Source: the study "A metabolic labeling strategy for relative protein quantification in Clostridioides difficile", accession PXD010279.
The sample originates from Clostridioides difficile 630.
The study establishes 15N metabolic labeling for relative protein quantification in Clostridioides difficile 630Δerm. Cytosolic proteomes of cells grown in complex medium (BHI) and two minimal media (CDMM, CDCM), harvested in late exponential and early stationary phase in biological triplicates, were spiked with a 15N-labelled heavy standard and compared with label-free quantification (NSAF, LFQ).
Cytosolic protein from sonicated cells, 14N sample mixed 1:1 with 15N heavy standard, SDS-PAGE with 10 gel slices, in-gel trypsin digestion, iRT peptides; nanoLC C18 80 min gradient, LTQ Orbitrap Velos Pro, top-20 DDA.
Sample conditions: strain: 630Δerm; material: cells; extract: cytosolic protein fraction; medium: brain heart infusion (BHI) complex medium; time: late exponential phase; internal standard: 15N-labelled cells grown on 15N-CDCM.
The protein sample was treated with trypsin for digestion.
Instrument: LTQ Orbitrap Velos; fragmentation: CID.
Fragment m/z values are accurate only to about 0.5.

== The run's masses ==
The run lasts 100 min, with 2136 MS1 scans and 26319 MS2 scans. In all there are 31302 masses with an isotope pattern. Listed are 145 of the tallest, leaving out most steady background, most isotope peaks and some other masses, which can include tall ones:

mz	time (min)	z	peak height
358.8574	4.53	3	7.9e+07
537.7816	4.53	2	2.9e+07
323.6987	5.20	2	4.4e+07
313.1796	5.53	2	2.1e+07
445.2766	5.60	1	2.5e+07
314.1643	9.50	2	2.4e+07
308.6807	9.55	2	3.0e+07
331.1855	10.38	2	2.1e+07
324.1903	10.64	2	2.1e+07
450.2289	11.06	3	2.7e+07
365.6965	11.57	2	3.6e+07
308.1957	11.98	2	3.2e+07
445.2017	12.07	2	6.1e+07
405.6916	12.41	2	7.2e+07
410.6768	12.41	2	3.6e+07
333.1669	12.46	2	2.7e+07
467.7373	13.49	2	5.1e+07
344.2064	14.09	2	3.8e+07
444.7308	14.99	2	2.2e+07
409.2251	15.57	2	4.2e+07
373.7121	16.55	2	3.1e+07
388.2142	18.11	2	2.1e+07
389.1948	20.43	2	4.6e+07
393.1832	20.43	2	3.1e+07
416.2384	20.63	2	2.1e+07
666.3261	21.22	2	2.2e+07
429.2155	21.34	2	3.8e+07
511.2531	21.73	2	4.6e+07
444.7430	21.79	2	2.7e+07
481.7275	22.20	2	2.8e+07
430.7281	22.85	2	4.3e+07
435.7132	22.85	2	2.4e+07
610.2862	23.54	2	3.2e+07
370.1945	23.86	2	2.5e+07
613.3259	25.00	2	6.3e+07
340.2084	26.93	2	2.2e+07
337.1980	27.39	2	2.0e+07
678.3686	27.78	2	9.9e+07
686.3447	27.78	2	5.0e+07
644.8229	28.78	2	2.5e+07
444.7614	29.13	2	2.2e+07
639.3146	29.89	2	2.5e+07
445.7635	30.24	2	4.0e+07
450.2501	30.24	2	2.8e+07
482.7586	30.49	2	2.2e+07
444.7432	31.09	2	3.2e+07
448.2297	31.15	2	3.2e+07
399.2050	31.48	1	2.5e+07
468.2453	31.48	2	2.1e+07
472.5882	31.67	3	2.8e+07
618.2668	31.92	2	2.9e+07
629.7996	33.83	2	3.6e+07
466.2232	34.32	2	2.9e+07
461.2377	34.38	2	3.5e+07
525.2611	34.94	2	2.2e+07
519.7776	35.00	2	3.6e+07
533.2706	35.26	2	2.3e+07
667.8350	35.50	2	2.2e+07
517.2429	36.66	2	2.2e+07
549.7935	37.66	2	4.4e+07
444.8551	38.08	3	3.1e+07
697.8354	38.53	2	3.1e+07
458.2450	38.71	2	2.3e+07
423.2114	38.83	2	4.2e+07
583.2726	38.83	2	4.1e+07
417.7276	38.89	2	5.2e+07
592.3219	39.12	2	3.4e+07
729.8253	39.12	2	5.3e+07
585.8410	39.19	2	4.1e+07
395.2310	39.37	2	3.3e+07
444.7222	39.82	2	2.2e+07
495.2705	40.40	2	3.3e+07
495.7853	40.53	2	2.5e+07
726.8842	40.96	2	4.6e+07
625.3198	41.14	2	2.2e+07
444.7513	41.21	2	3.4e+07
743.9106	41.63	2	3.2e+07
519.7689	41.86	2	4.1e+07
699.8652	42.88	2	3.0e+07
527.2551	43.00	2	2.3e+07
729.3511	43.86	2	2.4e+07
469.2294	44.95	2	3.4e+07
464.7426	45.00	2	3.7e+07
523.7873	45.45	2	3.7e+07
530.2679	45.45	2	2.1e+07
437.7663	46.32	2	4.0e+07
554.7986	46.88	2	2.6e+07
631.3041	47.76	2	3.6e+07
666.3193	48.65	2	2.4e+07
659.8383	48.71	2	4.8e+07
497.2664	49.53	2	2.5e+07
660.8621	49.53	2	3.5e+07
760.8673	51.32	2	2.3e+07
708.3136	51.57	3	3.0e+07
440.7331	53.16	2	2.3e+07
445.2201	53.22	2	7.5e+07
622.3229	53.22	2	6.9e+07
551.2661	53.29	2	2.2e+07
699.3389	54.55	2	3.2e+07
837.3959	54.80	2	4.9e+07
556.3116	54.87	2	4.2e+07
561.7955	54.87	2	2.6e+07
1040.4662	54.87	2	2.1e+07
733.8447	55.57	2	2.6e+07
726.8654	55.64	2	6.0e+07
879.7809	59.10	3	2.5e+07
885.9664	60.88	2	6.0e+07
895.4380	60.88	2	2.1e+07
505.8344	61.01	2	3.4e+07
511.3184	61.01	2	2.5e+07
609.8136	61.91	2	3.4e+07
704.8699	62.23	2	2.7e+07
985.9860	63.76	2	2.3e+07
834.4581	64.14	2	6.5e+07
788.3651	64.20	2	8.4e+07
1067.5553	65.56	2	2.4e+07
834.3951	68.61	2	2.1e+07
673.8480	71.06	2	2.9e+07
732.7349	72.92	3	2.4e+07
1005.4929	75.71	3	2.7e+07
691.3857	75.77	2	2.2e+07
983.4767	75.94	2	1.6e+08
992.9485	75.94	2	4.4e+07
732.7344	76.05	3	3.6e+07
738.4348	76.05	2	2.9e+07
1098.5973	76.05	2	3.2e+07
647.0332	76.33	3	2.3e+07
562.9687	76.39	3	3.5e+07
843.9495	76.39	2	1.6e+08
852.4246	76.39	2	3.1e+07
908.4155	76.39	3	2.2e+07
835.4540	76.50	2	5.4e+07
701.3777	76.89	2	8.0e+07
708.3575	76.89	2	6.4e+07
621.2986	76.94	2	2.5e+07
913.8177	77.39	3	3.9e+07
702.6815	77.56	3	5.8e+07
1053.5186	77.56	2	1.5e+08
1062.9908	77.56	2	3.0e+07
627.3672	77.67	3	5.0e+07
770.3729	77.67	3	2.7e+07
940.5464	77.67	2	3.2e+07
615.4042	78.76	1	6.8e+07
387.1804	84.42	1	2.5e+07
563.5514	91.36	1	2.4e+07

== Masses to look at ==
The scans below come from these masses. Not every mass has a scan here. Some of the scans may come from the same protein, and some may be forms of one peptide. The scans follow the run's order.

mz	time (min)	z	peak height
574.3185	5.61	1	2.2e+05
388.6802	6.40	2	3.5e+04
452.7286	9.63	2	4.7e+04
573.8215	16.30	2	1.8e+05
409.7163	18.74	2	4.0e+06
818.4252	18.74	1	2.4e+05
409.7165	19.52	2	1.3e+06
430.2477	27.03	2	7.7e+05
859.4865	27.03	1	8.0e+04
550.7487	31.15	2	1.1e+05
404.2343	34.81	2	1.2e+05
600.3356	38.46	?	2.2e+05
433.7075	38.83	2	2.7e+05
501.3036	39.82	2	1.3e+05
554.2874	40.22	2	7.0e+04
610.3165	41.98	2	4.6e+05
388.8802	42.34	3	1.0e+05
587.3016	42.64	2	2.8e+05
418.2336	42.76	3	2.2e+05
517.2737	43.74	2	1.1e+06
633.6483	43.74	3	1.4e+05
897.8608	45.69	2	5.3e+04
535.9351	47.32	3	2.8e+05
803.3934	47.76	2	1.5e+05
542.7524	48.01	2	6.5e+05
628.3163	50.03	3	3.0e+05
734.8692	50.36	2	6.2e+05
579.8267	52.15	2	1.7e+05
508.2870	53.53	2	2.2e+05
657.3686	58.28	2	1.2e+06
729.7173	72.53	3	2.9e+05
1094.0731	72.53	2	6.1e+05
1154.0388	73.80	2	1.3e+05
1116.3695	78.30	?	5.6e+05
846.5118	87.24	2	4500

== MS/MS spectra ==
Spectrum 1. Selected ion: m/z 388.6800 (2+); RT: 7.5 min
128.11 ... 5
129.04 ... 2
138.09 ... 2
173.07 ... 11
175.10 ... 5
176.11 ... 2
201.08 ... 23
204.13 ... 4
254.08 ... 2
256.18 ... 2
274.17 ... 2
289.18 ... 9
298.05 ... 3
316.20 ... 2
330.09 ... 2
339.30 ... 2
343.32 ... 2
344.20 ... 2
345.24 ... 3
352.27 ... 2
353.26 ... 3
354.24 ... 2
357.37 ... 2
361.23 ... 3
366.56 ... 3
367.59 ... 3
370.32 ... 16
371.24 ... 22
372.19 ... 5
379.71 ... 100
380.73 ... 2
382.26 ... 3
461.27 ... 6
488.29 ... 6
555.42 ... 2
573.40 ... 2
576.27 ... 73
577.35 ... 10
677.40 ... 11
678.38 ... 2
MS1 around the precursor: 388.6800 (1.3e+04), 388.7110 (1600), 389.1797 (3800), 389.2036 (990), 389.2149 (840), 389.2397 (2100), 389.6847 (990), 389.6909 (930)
Fragment annotation: 173.07 -> a2; 175.10 -> y1; 201.08 -> b2; 289.18 -> y2; 316.20 -> b3; 339.30 -> y6²⁺; 345.24 -> a4; 379.71 -> prec-H2O²⁺; 461.27 -> y4; 488.29 -> b5; 576.27 -> y5; 577.35 -> y5 iso1; 677.40 -> y6; 678.38 -> y6 iso1
Leading candidate: VTDGDNR
How sure: 0.99
From: ABC-type transport system, iron-family extracellular solute-binding protein (CD630_29990, Q184J0)

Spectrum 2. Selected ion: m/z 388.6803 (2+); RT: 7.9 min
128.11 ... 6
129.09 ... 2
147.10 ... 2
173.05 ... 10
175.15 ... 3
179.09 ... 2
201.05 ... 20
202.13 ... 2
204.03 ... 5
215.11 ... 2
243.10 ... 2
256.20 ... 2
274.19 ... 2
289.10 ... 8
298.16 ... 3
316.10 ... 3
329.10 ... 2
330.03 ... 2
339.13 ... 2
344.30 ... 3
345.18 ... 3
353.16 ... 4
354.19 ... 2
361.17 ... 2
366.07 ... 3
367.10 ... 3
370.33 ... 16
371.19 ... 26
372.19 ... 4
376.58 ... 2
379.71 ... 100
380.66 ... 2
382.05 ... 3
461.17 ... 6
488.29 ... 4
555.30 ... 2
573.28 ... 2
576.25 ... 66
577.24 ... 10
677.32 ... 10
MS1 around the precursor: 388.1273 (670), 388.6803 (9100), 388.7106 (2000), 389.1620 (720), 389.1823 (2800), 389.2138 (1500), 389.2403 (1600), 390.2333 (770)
Same precursor as scan 1 and at about the same time. Shared peaks include that scan's b2, b3, b5, y1, y2, y4, y5 and y6.
Fragment annotation: 173.05 -> a2; 175.15 -> y1; 201.05 -> b2; 289.10 -> y2; 298.16 -> b3-H2O; 316.10 -> b3; 379.71 -> prec-H2O²⁺; 461.17 -> y4; 488.29 -> b5; 576.25 -> y5; 577.24 -> y5 iso1; 677.32 -> y6
Leading candidate: VTDGDNR
How sure: 0.99
From: ABC-type transport system, iron-family extracellular solute-binding protein (CD630_29990, Q184J0)

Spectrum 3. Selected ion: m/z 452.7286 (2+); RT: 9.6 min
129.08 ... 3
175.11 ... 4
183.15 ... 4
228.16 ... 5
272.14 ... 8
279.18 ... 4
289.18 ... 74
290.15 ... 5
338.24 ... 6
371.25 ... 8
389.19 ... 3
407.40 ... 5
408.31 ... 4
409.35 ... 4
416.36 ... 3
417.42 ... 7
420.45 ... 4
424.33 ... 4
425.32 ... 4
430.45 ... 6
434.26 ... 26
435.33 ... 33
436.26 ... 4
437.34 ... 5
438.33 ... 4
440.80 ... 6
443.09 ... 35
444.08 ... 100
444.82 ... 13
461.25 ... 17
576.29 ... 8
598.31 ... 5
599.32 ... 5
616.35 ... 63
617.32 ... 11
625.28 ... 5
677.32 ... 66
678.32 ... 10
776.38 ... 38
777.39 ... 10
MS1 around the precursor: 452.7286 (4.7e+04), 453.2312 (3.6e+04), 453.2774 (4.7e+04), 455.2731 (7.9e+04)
Relative to scan 2, the neutral mass is about 128.10 Da heavier. Shared peaks include scan 2's y1, y2, y4, y5 and y6. Shifted by that mass: scan 2's b5 to 616.35 (b6 here).
Fragment annotation: 175.11 -> y1; 228.16 -> b2; 272.14 -> y2-NH3; 289.18 -> y2; 444.08 -> prec-H2O²⁺; 461.25 -> y4; 576.29 -> y5; 598.31 -> b6-H2O; 616.35 -> b6; 617.32 -> b6 iso1; 677.32 -> y6; 678.32 -> y6 iso1; 776.38 -> y7; 777.39 -> y7 iso1
Leading candidate: KVTDGDNR
How sure: 0.99
From: ABC-type transport system, iron-family extracellular solute-binding protein (CD630_29990, Q184J0)

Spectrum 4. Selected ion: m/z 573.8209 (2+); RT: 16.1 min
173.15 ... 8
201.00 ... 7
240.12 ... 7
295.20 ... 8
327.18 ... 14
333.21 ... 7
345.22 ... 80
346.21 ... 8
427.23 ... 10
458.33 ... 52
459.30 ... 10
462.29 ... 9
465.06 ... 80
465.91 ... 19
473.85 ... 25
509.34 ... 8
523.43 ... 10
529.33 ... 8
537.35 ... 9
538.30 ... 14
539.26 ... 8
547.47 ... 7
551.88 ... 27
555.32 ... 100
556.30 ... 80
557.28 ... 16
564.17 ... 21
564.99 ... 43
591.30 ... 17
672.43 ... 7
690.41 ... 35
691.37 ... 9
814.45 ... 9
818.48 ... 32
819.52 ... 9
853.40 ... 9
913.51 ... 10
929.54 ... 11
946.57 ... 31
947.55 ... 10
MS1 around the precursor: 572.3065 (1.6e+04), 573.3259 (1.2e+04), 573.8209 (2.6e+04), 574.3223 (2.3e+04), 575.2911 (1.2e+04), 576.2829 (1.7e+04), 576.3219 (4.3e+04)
Fragment annotation: 173.15 -> a2; 201.00 -> b2; 333.21 -> y3; 462.29 -> y4; 473.85 -> y8²⁺; 523.43 -> y9²⁺; 538.30 -> b5-H2O; 564.99 -> prec-H2O²⁺; 591.30 -> y5; 672.43 -> y6-H2O; 690.41 -> y6; 691.37 -> y6 iso1; 814.45 -> b7; 818.48 -> y7; 819.52 -> y7 iso1; 913.51 -> b8; 929.54 -> y8-NH3; 946.57 -> y8; 947.55 -> y8 iso1
Leading candidate: TVQKVEEVSK
How sure: 0.99
From: ABC-type transport system, iron-family extracellular solute-binding protein (CD630_29990, Q184J0)

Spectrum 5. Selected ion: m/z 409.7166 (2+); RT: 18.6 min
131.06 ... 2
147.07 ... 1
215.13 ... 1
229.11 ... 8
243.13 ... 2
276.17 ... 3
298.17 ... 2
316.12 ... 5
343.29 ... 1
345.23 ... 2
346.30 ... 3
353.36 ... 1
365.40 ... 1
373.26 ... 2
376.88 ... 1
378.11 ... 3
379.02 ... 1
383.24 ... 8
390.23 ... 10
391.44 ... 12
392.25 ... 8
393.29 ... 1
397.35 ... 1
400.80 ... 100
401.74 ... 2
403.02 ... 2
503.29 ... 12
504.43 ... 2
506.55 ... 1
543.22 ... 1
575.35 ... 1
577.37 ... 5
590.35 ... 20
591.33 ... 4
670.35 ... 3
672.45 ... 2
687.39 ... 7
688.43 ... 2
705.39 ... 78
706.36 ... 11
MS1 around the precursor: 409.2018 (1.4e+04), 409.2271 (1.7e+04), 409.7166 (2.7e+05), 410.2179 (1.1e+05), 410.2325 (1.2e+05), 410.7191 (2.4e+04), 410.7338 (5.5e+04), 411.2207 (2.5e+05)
Fragment annotation: 229.11 -> b2; 243.13 -> y4-H2O²⁺; 276.17 -> y2; 298.17 -> b3-H2O; 316.12 -> b3; 390.23 -> y3; 400.80 -> prec-H2O²⁺; 503.29 -> y4; 504.43 -> y4 iso1; 590.35 -> y5; 591.33 -> y5 iso1; 687.39 -> y6-H2O; 705.39 -> y6; 706.36 -> y6 iso1
Leading candidate: IDSINEK
How sure: 0.99
From: DNA 3'-5' helicase (CD630_10380, Q18AN6)

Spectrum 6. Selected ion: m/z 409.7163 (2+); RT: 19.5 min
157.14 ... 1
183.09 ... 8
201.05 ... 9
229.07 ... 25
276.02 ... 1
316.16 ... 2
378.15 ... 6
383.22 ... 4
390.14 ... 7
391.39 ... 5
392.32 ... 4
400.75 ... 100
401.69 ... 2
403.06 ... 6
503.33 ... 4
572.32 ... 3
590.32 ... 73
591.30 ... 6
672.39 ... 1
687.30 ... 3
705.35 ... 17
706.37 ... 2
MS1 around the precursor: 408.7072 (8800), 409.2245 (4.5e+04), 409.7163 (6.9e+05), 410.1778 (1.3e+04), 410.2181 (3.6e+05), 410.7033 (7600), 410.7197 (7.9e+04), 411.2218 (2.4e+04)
The same precursor as scan 5. Shared peaks include scan 5's b2, b3, y3, y4, y5 and y6.
Fragment annotation: 201.05 -> a2; 229.07 -> b2; 316.16 -> b3; 390.14 -> y3; 400.75 -> prec-H2O²⁺; 503.33 -> y4; 572.32 -> y5-H2O; 590.32 -> y5; 591.30 -> y5 iso1; 672.39 -> b6; 687.30 -> y6-H2O; 705.35 -> y6; 706.37 -> y6 iso1
Leading candidate: IDSINEK
How sure: 0.98
From: DNA 3'-5' helicase (CD630_10380, Q18AN6)

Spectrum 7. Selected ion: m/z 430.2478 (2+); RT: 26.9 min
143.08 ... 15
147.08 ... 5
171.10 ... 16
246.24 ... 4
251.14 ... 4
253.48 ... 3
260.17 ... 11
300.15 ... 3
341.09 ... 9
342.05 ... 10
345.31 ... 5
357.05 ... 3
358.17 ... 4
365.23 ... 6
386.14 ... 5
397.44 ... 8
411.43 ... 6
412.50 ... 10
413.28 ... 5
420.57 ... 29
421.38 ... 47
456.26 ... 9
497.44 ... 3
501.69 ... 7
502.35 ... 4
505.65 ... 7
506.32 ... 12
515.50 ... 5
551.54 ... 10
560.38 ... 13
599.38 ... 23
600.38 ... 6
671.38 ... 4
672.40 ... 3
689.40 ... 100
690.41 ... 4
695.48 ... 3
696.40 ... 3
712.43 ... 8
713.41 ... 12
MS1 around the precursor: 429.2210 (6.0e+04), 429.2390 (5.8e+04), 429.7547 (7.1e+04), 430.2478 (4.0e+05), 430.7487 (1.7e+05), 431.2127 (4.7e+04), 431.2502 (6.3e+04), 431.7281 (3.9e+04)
Fragment annotation: 143.08 -> a2; 147.08 -> y1; 171.10 -> b2; 246.24 -> y2; 300.15 -> b3; 345.31 -> y3; 421.38 -> prec-H2O²⁺; 560.38 -> y5; 671.38 -> y6-H2O; 689.40 -> y6; 690.41 -> y6 iso1; 695.48 -> b7-H2O; 696.40 -> b7-NH3; 713.41 -> b7
Leading candidate: GIENTVVK
How sure: 0.99
From: cysteine desulfurase (CD630_36700, Q181S2)

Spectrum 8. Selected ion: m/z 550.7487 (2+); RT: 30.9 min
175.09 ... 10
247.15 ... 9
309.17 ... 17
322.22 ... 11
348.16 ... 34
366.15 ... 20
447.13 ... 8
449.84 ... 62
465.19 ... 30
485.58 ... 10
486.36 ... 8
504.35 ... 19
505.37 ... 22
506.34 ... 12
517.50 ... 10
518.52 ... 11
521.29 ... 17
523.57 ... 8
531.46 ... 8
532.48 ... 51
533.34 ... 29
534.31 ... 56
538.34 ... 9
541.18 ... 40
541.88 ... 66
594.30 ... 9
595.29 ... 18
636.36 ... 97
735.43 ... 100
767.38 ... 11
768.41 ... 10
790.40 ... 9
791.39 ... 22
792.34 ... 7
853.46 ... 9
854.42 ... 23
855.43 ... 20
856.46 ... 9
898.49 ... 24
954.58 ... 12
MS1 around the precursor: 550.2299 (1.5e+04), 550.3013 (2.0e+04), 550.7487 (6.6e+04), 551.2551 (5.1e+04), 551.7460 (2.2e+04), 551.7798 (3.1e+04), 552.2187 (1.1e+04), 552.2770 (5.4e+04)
Fragment annotation: 175.09 -> a2; 348.16 -> b3-H2O; 366.15 -> b3; 447.13 -> b4-H2O; 449.84 -> y7²⁺; 465.19 -> b4; 521.29 -> y4; 541.88 -> prec-H2O²⁺; 636.36 -> y5; 735.43 -> y6; 898.49 -> y7; 954.58 -> b8
Leading candidate: DSYVDNM[Oxidation]IK
How sure: 0.99
From: ABC-type transport system, iron-family extracellular solute-binding protein (CD630_29990, Q184J0)

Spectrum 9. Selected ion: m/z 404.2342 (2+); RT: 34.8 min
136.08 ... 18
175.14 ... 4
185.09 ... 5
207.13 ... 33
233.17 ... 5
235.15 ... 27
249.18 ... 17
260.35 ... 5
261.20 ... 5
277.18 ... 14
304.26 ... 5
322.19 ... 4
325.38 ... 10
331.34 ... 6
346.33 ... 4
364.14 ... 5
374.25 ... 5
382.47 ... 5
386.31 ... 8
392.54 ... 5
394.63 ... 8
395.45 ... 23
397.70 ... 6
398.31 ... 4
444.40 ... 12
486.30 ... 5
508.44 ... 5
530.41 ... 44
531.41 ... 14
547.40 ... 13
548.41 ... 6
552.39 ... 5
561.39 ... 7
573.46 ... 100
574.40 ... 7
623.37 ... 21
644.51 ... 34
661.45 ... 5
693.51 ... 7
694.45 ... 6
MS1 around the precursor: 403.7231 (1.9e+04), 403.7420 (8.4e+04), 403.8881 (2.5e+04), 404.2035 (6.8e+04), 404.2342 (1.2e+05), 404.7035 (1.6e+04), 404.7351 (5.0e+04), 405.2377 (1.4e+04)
Fragment annotation: 207.13 -> a2; 235.15 -> b2; 260.35 -> y2; 331.34 -> y3; 346.33 -> b3-H2O; 364.14 -> b3; 395.45 -> prec-H2O²⁺; 444.40 -> y4; 530.41 -> b5-H2O; 531.41 -> b5-H2O iso1; 548.41 -> b5; 573.46 -> y5; 574.40 -> y5 iso1; 644.51 -> y6; 661.45 -> b6
Leading candidate: YAELAIK
How sure: 0.99
From: Aminopeptidase (CD630_35950, Q181J7)

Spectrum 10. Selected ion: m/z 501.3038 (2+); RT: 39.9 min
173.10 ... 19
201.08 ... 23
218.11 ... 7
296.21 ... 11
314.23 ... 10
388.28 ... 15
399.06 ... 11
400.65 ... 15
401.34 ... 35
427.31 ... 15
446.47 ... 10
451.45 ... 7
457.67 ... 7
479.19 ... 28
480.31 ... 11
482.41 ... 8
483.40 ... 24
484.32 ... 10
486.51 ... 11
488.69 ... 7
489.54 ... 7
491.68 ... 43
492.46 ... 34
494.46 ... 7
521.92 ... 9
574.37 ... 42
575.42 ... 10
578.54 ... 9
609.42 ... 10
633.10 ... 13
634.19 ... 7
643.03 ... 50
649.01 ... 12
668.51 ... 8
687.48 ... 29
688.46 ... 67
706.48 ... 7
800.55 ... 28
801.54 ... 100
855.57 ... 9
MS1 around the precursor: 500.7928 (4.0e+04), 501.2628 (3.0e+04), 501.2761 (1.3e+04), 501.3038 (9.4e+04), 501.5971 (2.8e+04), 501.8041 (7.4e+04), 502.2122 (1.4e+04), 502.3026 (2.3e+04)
Fragment annotation: 173.10 -> a2; 201.08 -> b2; 296.21 -> b3-H2O; 314.23 -> b3; 401.34 -> y7²⁺; 457.67 -> y8²⁺; 574.37 -> y5; 575.42 -> y5 iso1; 688.46 -> y6; 801.54 -> y7; 855.57 -> b8
Leading candidate: SLINQSVIK
How sure: 0.99
From: Heat-inducible transcription repressor HrcA (hrcA, Q182F0)

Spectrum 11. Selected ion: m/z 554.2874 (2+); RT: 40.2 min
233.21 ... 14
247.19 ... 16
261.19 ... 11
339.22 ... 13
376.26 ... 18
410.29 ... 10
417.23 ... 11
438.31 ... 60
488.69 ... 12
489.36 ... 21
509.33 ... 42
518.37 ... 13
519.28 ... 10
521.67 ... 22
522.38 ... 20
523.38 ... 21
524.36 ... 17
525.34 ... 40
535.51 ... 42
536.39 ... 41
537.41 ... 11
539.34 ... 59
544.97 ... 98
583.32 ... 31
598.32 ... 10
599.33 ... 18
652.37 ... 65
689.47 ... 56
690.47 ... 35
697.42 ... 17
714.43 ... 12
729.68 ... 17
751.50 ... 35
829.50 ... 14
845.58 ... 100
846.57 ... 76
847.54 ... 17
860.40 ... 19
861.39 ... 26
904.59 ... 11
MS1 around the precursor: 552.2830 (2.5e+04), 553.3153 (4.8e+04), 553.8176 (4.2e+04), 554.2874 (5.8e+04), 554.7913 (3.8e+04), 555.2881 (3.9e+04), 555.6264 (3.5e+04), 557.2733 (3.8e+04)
Fragment annotation: 339.22 -> b3-H2O; 376.26 -> y4; 438.31 -> b4-H2O; 522.38 -> y5-NH3; 539.34 -> y5; 544.97 -> prec-H2O²⁺; 652.37 -> y6; 714.43 -> b6-H2O; 751.50 -> y7; 904.59 -> b8
Leading candidate: ENIVIYGDGK
How sure: 0.98
From: 23S rRNA (Uracil-5-)-methyltransferase RumA (23S rRNA(M-5-U1939)-methyltransferase) (rumA, Q180P1)

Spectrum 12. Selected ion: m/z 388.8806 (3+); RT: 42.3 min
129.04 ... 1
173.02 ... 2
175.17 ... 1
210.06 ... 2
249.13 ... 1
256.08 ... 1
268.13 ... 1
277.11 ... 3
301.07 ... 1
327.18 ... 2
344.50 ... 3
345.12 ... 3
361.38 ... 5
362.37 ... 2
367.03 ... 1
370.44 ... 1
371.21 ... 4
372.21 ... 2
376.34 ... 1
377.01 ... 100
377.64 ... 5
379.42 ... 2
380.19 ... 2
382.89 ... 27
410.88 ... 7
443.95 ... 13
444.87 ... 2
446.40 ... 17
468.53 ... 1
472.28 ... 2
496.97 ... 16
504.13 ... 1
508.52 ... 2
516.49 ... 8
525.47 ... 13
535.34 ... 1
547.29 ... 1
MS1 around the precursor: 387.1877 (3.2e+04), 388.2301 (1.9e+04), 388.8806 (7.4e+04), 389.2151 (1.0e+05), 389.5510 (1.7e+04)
Fragment annotation: 382.89 -> prec-H2O³⁺
Leading candidate: NYEGAIKELK
How sure: 0.55
From: Lipoprotein (CD630_20520, Q188C2), if the peptide is right

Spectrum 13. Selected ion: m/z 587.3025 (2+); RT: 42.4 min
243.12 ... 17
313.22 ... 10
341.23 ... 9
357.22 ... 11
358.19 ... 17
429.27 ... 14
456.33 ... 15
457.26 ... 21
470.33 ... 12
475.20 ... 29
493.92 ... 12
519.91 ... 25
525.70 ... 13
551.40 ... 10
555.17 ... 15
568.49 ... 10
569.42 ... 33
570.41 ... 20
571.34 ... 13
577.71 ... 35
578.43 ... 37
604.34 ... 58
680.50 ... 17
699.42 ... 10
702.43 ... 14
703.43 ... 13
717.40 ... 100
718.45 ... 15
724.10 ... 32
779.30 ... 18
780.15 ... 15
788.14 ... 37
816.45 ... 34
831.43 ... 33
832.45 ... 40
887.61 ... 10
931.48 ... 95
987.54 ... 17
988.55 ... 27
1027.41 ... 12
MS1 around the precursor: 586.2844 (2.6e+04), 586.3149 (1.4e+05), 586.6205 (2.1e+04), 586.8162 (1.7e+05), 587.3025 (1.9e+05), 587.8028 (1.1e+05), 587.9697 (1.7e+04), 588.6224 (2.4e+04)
Fragment annotation: 243.12 -> b2; 358.19 -> b3; 429.27 -> a4; 457.26 -> b4; 475.20 -> y4; 578.43 -> prec-H2O²⁺; 604.34 -> y5; 699.42 -> b6; 717.40 -> y6; 718.45 -> y6 iso1; 816.45 -> y7; 931.48 -> y8; 1027.41 -> b9
Leading candidate: IEDVLEQAEK
How sure: 0.99
From: Replicative DNA helicase (dnaC, Q181Q8)

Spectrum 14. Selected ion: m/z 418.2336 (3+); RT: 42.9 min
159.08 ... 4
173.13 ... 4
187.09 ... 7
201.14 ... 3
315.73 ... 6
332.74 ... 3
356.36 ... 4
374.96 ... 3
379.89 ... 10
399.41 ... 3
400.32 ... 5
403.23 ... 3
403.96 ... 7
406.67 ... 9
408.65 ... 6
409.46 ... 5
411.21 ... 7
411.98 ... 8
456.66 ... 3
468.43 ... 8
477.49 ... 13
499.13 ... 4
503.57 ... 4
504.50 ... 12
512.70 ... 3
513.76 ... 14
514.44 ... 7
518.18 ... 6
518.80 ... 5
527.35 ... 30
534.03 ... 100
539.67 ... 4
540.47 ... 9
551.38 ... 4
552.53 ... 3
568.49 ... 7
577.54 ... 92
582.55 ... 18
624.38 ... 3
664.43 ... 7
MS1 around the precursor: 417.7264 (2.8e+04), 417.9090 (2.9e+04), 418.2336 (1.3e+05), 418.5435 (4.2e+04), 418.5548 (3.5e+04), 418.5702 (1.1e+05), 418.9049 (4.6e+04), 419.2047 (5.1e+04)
Fragment annotation: 187.09 -> b2; 201.14 -> y2-NH3; 411.21 -> b4-H2O; 477.49 -> y8²⁺; 534.03 -> y9²⁺; 577.54 -> y10²⁺
Leading candidate: VSIEQLHEVAK
How sure: 0.95
From: ABC-type transport system, iron-family extracellular solute-binding protein (CD630_29990, Q184J0)

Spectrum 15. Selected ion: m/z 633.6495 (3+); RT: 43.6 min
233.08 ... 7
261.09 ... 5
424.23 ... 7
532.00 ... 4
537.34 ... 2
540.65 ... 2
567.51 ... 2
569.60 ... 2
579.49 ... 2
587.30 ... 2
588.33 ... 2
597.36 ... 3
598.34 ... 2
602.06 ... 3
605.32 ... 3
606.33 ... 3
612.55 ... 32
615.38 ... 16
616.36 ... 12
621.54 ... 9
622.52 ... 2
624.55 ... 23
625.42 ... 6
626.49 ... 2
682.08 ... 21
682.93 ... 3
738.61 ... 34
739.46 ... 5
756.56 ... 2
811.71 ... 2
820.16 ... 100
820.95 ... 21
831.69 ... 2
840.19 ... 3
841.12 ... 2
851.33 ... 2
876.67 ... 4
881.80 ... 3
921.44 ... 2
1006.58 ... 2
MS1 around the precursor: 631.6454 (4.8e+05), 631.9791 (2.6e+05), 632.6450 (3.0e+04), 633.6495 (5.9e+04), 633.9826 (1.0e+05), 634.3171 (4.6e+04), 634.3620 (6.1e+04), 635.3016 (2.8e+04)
Fragment annotation: 233.08 -> a2; 261.09 -> b2; 424.23 -> b3; 532.00 -> y9²⁺; 537.34 -> b4; 615.38 -> y11-H2O²⁺; 624.55 -> y11²⁺; 682.08 -> y12²⁺; 738.61 -> y13²⁺; 820.16 -> y14²⁺; 876.67 -> y15²⁺
Leading candidate: M[Oxidation]IYLDNAATTYPKPER
How sure: 0.99
From: cysteine desulfurase (CD630_36700, Q181S2)

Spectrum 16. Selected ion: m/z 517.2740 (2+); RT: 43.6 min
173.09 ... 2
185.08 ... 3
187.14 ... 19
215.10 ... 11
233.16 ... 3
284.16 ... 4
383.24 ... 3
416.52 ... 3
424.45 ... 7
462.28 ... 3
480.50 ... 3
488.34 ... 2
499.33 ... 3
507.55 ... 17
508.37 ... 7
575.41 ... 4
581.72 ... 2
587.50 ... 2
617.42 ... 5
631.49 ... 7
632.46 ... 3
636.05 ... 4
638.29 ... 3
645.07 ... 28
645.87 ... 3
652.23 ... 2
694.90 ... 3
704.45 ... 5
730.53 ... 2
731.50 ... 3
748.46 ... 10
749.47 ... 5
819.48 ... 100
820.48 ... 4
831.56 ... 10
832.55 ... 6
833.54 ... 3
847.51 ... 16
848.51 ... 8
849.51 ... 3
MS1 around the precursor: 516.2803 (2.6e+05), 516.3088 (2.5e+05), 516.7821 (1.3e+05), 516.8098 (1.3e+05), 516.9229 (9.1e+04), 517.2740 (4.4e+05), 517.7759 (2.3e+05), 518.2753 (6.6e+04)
Fragment annotation: 187.14 -> a2; 215.10 -> b2; 462.28 -> y4; 575.41 -> y5; 704.45 -> y6; 819.48 -> y7; 820.48 -> y7 iso1
Leading candidate: TIDELDSIK
How sure: 0.99
From: ABC-type transport system, iron-family extracellular solute-binding protein (CD630_29990, Q184J0)

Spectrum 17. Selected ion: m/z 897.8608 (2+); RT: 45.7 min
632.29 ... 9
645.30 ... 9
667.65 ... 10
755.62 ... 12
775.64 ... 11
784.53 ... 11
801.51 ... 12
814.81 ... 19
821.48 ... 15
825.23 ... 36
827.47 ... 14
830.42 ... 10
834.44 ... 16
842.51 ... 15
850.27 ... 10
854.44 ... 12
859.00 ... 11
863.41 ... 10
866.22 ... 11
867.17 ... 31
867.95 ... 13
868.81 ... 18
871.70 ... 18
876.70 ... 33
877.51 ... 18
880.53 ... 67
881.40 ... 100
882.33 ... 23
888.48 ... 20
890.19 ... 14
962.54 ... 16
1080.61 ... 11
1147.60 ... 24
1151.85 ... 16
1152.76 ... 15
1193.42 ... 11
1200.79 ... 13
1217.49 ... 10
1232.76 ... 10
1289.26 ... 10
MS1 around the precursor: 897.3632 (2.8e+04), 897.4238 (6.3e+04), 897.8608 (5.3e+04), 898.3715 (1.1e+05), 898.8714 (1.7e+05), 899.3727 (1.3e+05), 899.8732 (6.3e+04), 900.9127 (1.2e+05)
Fragment annotation: no ion series assigned
Leading candidate: not identified

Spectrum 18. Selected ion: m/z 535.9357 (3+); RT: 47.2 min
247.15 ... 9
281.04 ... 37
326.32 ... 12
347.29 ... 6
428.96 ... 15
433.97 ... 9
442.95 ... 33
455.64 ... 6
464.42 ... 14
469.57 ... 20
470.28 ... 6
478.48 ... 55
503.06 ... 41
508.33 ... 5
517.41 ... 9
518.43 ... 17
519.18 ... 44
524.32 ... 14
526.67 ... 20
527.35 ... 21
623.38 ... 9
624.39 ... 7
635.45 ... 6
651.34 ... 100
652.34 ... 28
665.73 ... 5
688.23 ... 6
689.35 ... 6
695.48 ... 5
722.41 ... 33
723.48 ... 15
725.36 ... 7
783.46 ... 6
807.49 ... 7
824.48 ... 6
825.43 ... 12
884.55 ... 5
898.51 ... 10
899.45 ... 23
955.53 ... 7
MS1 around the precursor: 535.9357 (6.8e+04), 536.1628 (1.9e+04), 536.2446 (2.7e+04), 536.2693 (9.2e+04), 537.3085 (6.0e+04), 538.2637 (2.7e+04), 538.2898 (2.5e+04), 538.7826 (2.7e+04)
Fragment annotation: 326.32 -> y5²⁺; 433.97 -> b8-H2O²⁺; 442.95 -> b8²⁺; 478.48 -> b9²⁺; 519.18 -> y9²⁺; 526.67 -> b10²⁺; 651.34 -> y5; 652.34 -> y5 iso1; 665.73 -> b12²⁺; 722.41 -> y6; 723.48 -> y6 iso1; 884.55 -> b8; 955.53 -> b9
Leading candidate: IHYVGSNLAPDYEK
How sure: 0.90
From: ABC-type transport system, iron-family extracellular solute-binding protein (CD630_29990, Q184J0)

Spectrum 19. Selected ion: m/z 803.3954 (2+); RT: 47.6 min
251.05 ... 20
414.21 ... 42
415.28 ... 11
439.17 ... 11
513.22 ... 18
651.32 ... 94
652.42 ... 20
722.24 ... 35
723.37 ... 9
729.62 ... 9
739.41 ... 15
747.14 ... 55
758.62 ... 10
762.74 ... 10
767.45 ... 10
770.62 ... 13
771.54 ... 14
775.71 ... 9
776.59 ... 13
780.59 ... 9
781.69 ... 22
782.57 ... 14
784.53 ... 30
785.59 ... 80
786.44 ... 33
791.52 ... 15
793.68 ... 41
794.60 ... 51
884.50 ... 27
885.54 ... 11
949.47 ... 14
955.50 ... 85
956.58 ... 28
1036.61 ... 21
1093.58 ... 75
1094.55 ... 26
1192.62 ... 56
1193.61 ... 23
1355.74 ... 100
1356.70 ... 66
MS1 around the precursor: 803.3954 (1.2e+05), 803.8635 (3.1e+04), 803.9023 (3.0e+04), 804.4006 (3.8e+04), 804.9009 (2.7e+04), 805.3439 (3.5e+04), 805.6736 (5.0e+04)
The same neutral mass as scan 18, at another charge and at about the same time. Recurring here: that scan's b8, b9, y5 and y6.
Fragment annotation: 251.05 -> b2; 414.21 -> b3; 415.28 -> b3 iso1; 439.17 -> y3; 513.22 -> b4; 651.32 -> y5; 652.42 -> y5 iso1; 722.24 -> y6; 723.37 -> y6 iso1; 747.14 -> y13²⁺; 771.54 -> b7; 794.60 -> prec-H2O²⁺; 884.50 -> b8; 885.54 -> b8 iso1; 949.47 -> y8; 955.50 -> b9; 956.58 -> b9 iso1; 1036.61 -> y9; 1093.58 -> y10; 1094.55 -> y10 iso1; 1192.62 -> y11; 1193.61 -> y11 iso1; 1355.74 -> y12; 1356.70 -> y12 iso1
Leading candidate: IHYVGSNLAPDYEK
How sure: 0.99
From: ABC-type transport system, iron-family extracellular solute-binding protein (CD630_29990, Q184J0)

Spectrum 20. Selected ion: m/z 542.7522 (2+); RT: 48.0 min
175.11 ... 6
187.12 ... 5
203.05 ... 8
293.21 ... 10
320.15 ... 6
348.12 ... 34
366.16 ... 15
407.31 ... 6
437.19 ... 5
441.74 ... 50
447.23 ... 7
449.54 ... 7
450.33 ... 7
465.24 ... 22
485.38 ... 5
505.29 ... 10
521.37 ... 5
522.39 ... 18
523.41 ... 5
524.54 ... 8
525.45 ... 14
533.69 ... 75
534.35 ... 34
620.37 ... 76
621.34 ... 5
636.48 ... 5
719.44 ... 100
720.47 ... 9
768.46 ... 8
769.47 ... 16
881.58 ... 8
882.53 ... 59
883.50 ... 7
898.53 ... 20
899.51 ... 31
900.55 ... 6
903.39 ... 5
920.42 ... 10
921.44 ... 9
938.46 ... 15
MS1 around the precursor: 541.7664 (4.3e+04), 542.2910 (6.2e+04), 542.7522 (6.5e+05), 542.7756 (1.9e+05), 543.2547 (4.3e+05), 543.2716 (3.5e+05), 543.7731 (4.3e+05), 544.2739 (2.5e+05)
Relative to scan 8, the neutral mass is about 15.99 Da lighter. The peaks in common include scan 8's b3 and b4. Shifted by that mass: scan 8's b8 to 938.46, y4 to 505.29, y5 to 620.37, y6 to 719.44, y7 to 882.53.
Fragment annotation: 175.11 -> a2; 203.05 -> b2; 348.12 -> b3-H2O; 366.16 -> b3; 437.19 -> a4; 441.74 -> y7²⁺; 447.23 -> b4-H2O; 465.24 -> b4; 485.38 -> y8²⁺; 505.29 -> y4; 533.69 -> prec-H2O²⁺; 620.37 -> y5; 621.34 -> y5 iso1; 719.44 -> y6; 720.47 -> y6 iso1; 882.53 -> y7; 883.50 -> y7 iso1; 920.42 -> b8-H2O; 938.46 -> b8
Leading candidate: DSYVDNMIK
How sure: 0.99
From: ABC-type transport system, iron-family extracellular solute-binding protein (CD630_29990, Q184J0)

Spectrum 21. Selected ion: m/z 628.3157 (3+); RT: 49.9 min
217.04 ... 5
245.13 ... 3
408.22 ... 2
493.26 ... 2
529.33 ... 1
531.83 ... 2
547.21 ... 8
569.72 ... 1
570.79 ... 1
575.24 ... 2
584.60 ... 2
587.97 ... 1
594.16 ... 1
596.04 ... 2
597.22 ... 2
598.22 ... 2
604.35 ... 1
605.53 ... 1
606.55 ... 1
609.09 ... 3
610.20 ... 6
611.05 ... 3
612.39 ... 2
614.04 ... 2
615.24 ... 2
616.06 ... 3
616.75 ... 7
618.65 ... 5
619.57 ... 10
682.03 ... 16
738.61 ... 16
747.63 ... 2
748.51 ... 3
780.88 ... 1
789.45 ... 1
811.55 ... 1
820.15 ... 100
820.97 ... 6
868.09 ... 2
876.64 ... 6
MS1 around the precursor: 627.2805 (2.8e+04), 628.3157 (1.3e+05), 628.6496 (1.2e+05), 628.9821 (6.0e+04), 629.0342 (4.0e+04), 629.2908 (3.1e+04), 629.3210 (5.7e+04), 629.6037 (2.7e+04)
Compared with scan 15, this peptide measures about 16.00 Da lighter. The peaks in common include scan 15's y9²⁺, y12²⁺, y13²⁺, y14²⁺ and y15²⁺. Moved by the same mass: that scan's b2 to 245.13, b3 to 408.22.
Fragment annotation: 217.04 -> a2; 245.13 -> b2; 408.22 -> b3; 531.83 -> y9²⁺; 547.21 -> y14³⁺; 682.03 -> y12²⁺; 738.61 -> y13²⁺; 820.15 -> y14²⁺; 876.64 -> y15²⁺
Leading candidate: MIYLDNAATTYPKPER
How sure: 0.90
From: cysteine desulfurase (CD630_36700, Q181S2)

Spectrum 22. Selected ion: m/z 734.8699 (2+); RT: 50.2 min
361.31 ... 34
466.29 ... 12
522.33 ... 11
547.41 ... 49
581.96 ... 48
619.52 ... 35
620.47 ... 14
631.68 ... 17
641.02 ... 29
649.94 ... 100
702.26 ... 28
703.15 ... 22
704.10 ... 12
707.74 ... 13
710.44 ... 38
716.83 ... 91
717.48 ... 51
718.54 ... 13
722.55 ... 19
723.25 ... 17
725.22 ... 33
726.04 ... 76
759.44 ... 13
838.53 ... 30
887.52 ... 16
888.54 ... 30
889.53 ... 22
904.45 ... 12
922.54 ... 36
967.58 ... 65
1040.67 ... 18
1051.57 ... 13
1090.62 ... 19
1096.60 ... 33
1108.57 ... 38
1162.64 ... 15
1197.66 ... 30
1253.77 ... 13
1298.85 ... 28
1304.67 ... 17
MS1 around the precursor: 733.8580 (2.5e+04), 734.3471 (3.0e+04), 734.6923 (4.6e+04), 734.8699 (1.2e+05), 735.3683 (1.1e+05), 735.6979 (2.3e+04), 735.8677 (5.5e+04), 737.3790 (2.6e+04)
Fragment annotation: 361.31 -> y3; 547.41 -> y4; 641.02 -> y10-H2O²⁺; 649.94 -> y10²⁺; 710.44 -> y5; 726.04 -> prec-H2O²⁺; 759.44 -> b7; 838.53 -> y6; 904.45 -> b8-H2O; 922.54 -> b8; 967.58 -> y7; 1090.62 -> b9-H2O; 1096.60 -> y8; 1108.57 -> b9; 1197.66 -> y9; 1298.85 -> y10; 1304.67 -> b11-H2O
Leading candidate: AVTTEEQYWTIK
How sure: 0.99
From: ABC-type transport system, iron-family extracellular solute-binding protein (CD630_29990, Q184J0)

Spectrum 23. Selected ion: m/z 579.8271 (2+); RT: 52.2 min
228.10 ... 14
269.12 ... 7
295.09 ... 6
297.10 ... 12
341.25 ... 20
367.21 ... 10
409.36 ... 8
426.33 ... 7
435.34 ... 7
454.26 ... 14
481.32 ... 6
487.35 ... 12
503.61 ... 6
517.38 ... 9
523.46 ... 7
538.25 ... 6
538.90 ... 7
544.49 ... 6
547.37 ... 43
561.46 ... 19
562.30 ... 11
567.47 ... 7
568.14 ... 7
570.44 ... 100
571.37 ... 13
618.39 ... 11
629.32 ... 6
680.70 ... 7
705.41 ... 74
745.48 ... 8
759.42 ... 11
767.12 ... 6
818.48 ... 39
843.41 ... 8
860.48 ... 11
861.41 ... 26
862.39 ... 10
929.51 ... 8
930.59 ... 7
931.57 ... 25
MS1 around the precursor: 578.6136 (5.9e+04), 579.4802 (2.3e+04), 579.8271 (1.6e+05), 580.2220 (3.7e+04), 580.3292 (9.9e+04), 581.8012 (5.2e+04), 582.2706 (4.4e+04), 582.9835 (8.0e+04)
Fragment annotation: 228.10 -> b2; 341.25 -> b3; 426.33 -> a4; 454.26 -> b4; 570.44 -> prec-H2O²⁺; 618.39 -> y5; 705.41 -> y6; 818.48 -> y7; 931.57 -> y8
Leading candidate: LNLISDNLTR
How sure: 0.99
From: Heat-inducible transcription repressor HrcA (hrcA, Q182F0)

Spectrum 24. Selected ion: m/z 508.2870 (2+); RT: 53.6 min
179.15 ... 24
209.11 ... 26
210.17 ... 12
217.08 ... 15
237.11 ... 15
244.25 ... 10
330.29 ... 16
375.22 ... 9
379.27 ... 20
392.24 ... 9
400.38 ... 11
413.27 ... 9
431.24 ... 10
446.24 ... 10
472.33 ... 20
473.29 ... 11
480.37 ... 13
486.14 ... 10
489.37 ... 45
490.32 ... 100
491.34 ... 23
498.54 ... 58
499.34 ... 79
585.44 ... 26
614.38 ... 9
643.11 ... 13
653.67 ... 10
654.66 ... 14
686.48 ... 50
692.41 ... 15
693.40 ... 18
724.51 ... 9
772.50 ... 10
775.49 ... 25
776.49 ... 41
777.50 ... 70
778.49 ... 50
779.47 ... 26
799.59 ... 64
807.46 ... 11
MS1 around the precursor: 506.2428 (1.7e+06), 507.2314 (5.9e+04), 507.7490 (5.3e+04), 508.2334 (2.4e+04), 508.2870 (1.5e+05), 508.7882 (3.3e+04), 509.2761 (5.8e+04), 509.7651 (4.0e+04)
Fragment annotation: 217.08 -> b2; 244.25 -> y2; 330.29 -> b3; 400.38 -> y7²⁺; 413.27 -> b4-H2O; 431.24 -> b4; 472.33 -> y4; 499.34 -> prec-H2O²⁺; 585.44 -> y5; 686.48 -> y6; 772.50 -> b7; 799.59 -> y7
Leading candidate: TDLTLDLPK
How sure: 0.99
From: Aminopeptidase (CD630_35950, Q181J7)

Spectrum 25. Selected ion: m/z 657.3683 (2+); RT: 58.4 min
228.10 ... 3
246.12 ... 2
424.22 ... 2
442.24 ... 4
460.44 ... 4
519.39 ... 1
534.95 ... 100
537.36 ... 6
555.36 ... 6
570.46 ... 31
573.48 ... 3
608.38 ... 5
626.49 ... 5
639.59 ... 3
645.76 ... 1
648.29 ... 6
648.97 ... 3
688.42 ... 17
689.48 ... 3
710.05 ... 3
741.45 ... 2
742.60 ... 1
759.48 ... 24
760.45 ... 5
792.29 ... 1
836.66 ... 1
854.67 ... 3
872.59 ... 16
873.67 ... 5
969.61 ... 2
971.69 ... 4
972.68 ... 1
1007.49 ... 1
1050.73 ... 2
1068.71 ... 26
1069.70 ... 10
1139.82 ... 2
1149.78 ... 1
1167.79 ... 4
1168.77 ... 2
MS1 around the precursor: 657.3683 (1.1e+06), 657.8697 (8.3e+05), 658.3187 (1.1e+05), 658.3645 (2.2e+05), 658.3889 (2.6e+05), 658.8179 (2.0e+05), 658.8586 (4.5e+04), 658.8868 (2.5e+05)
Fragment annotation: 424.22 -> b5-H2O; 442.24 -> b5; 460.44 -> y4; 534.95 -> y10²⁺; 537.36 -> b6-H2O; 570.46 -> y11²⁺; 573.48 -> y5; 608.38 -> b7-H2O; 626.49 -> b7; 688.42 -> y6; 689.48 -> y6 iso1; 759.48 -> y7; 760.45 -> y7 iso1; 872.59 -> y8; 873.67 -> y8 iso1; 969.61 -> b10; 971.69 -> y9; 972.68 -> y9 iso1; 1068.71 -> y10 or b11; 1139.82 -> y11; 1167.79 -> b12; 1168.77 -> b12 iso1
Leading candidate: SSAPVLADLDVVK
How sure: 0.99
From: ABC-type transport system, iron-family extracellular solute-binding protein (CD630_29990, Q184J0)

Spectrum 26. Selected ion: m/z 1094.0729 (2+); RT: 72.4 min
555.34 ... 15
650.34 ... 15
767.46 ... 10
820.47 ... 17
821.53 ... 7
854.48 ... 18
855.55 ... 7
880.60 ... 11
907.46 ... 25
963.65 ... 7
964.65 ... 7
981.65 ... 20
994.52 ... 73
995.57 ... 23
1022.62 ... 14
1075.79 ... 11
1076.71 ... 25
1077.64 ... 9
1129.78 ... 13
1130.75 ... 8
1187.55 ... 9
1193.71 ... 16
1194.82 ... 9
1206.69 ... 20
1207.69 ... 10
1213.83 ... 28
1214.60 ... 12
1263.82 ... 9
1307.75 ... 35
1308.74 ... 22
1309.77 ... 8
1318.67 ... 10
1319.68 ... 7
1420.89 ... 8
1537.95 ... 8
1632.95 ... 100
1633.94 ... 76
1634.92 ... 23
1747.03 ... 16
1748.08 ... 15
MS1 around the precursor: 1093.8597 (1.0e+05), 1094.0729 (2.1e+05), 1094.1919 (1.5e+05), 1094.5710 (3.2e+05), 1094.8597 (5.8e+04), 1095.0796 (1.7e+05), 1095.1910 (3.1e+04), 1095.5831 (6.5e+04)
Fragment annotation: 555.34 -> b5; 650.34 -> y6; 767.46 -> b7; 820.47 -> y8; 821.53 -> y8 iso1; 880.60 -> b8; 907.46 -> y9; 963.65 -> b9-H2O; 964.65 -> b9-NH3; 981.65 -> b9; 994.52 -> y10; 995.57 -> y10 iso1; 1076.71 -> b10-H2O; 1193.71 -> b11; 1194.82 -> b11 iso1; 1206.69 -> y12; 1207.69 -> y12 iso1; 1263.82 -> b12-NH3; 1307.75 -> y13; 1308.74 -> y13 iso1; 1420.89 -> y14; 1537.95 -> b15; 1632.95 -> y16; 1633.94 -> y16 iso1; 1747.03 -> y17; 1748.08 -> y17 iso1
Leading candidate: IVDLNPDLTIVSSGLSEADTK
How sure: 0.90
From: ABC-type transport system, iron-family extracellular solute-binding protein (CD630_29990, Q184J0)

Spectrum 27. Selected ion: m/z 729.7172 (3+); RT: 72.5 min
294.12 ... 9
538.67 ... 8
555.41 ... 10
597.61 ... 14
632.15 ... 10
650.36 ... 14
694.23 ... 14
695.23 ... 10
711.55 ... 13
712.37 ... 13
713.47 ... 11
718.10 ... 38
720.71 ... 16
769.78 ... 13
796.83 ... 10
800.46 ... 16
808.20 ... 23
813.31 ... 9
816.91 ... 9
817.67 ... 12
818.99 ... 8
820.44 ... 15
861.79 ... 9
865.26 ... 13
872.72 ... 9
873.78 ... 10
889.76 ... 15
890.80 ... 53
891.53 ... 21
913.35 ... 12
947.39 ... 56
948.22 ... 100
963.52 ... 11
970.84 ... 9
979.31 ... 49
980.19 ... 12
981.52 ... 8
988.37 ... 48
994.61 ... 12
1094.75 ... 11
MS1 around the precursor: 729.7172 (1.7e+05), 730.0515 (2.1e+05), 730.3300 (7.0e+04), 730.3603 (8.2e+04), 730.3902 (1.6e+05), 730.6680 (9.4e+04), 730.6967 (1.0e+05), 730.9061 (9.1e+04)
Same neutral mass as scan 26, at another charge and at about the same time. Shared peaks include that scan's b5, b9, y6, y8 and y10.
Fragment annotation: 555.41 -> b5; 597.61 -> b11²⁺; 650.36 -> y6; 769.78 -> b15²⁺; 813.31 -> b16²⁺; 816.91 -> y16²⁺; 820.44 -> y8; 913.35 -> b18²⁺; 963.52 -> b9-H2O; 970.84 -> b19²⁺; 979.31 -> y19-H2O²⁺; 981.52 -> b9; 988.37 -> y19²⁺; 994.61 -> y10; 1094.75 -> b10
Leading candidate: IVDLNPDLTIVSSGLSEADTK
How sure: 0.90
From: ABC-type transport system, iron-family extracellular solute-binding protein (CD630_29990, Q184J0)

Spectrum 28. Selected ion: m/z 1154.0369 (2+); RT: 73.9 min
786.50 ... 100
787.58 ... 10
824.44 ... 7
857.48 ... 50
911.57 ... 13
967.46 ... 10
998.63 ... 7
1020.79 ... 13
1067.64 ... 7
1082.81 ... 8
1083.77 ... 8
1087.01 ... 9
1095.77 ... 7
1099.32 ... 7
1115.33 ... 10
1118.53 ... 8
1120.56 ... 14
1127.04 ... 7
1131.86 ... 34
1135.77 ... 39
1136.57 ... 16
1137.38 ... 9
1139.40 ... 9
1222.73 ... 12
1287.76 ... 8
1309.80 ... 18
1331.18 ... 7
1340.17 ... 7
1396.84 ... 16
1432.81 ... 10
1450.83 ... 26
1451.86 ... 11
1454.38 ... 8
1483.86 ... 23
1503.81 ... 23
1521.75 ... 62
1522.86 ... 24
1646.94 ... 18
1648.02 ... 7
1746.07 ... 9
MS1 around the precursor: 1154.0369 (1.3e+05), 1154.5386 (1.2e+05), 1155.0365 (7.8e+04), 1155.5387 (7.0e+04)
Fragment annotation: 786.50 -> y7; 787.58 -> y7 iso1; 857.48 -> y8; 911.57 -> b8; 998.63 -> b9; 1020.79 -> y9; 1067.64 -> b10-H2O; 1135.77 -> y10; 1222.73 -> y11; 1287.76 -> b12; 1309.80 -> y12; 1396.84 -> y13; 1432.81 -> b13-H2O; 1450.83 -> b13; 1451.86 -> b13 iso1; 1483.86 -> y14; 1503.81 -> b14-H2O; 1521.75 -> b14; 1522.86 -> b14 iso1; 1646.94 -> y15; 1648.02 -> y15 iso1; 1746.07 -> y16
Leading candidate: DADIFVYSSSSDYAPNLDSIK
How sure: 0.99
From: ABC-type transport system, iron-family extracellular solute-binding protein (CD630_29990, Q184J0)

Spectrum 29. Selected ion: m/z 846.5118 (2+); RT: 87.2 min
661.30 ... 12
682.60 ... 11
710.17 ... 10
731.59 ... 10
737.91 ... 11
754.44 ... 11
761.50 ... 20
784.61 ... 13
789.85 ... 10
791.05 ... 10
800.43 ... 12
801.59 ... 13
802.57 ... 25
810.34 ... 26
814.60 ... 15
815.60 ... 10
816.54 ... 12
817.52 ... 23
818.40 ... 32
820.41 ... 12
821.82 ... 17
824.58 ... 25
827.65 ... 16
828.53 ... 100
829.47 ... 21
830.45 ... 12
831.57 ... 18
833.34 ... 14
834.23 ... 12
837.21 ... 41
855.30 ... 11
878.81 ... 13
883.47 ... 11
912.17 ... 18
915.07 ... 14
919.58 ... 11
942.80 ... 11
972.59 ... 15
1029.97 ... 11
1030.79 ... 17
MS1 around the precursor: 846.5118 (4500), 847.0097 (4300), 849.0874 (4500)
Fragment annotation: no ion series assigned
Leading candidate: unassigned

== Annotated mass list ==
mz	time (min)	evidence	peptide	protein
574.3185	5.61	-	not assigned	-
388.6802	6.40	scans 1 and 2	VTDGDNR	ABC-type transport system, iron-family extracellular solute-binding protein (Q184J0)
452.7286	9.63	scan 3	KVTDGDNR	ABC-type transport system, iron-family extracellular solute-binding protein (Q184J0)
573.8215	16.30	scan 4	TVQKVEEVSK	ABC-type transport system, iron-family extracellular solute-binding protein (Q184J0)
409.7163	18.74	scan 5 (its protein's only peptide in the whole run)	IDSINEK	DNA 3'-5' helicase (Q18AN6) (rests on one peptide)
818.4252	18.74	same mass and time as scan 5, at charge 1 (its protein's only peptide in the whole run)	IDSINEK	DNA 3'-5' helicase (Q18AN6) (rests on one peptide)
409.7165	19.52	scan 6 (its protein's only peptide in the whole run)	IDSINEK	DNA 3'-5' helicase (Q18AN6) (rests on one peptide)
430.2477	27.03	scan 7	GIENTVVK	cysteine desulfurase (Q181S2)
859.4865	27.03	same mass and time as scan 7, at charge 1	GIENTVVK	cysteine desulfurase (Q181S2)
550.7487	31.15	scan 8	DSYVDNM[Oxidation]IK	ABC-type transport system, iron-family extracellular solute-binding protein (Q184J0)
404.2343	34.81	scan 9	YAELAIK	Aminopeptidase (Q181J7)
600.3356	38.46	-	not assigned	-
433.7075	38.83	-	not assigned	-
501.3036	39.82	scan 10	SLINQSVIK	hrcA
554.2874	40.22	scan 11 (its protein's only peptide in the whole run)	ENIVIYGDGK	rumA (rests on one peptide)
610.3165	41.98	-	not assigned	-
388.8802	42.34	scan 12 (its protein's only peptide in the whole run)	NYEGAIKELK (uncertain)	Lipoprotein (Q188C2), if the peptide is right (rests on one peptide)
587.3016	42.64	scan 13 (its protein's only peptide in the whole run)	IEDVLEQAEK	dnaC (rests on one peptide)
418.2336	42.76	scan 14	VSIEQLHEVAK	ABC-type transport system, iron-family extracellular solute-binding protein (Q184J0)
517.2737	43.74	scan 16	TIDELDSIK	ABC-type transport system, iron-family extracellular solute-binding protein (Q184J0)
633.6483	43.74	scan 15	M[Oxidation]IYLDNAATTYPKPER	cysteine desulfurase (Q181S2)
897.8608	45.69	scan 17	not assigned	-
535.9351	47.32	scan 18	IHYVGSNLAPDYEK	ABC-type transport system, iron-family extracellular solute-binding protein (Q184J0)
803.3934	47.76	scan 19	IHYVGSNLAPDYEK	ABC-type transport system, iron-family extracellular solute-binding protein (Q184J0)
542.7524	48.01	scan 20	DSYVDNMIK	ABC-type transport system, iron-family extracellular solute-binding protein (Q184J0)
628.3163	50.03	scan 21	MIYLDNAATTYPKPER	cysteine desulfurase (Q181S2)
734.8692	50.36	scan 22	AVTTEEQYWTIK	ABC-type transport system, iron-family extracellular solute-binding protein (Q184J0)
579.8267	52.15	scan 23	LNLISDNLTR	hrcA
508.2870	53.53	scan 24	TDLTLDLPK	Aminopeptidase (Q181J7)
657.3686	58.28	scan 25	SSAPVLADLDVVK	ABC-type transport system, iron-family extracellular solute-binding protein (Q184J0)
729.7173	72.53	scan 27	IVDLNPDLTIVSSGLSEADTK	ABC-type transport system, iron-family extracellular solute-binding protein (Q184J0)
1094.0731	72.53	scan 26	IVDLNPDLTIVSSGLSEADTK	ABC-type transport system, iron-family extracellular solute-binding protein (Q184J0)
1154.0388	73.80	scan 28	DADIFVYSSSSDYAPNLDSIK	ABC-type transport system, iron-family extracellular solute-binding protein (Q184J0)
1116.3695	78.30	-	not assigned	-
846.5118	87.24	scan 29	not assigned	-

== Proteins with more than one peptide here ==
- Scans 1, 2, 3, 4, 8, 14, 16, 18, 19, 20, 22, 25, 26, 27 and 28: 11 peptides of ABC-type transport system, iron-family extracellular solute-binding protein (CD630_29990, Q184J0). These scans cover residues 65-72, 113-133, 144-178, 228-237, 263-271 and 289-333 of its 379 residues.
- Scans 7, 15 and 21: 2 peptides of cysteine desulfurase (CD630_36700, Q181S2). These scans cover residues 1-16 and 111-118 of its 380 residues.
- Scans 9 and 24: 2 peptides of Aminopeptidase (CD630_35950, Q181J7). These scans cover residues 10-16 and 216-224 of its 409 residues.
- Scans 10 and 23: 2 peptides of Heat-inducible transcription repressor HrcA (hrcA, Q182F0). These scans cover residues 129-137 and 176-185 of its 339 residues.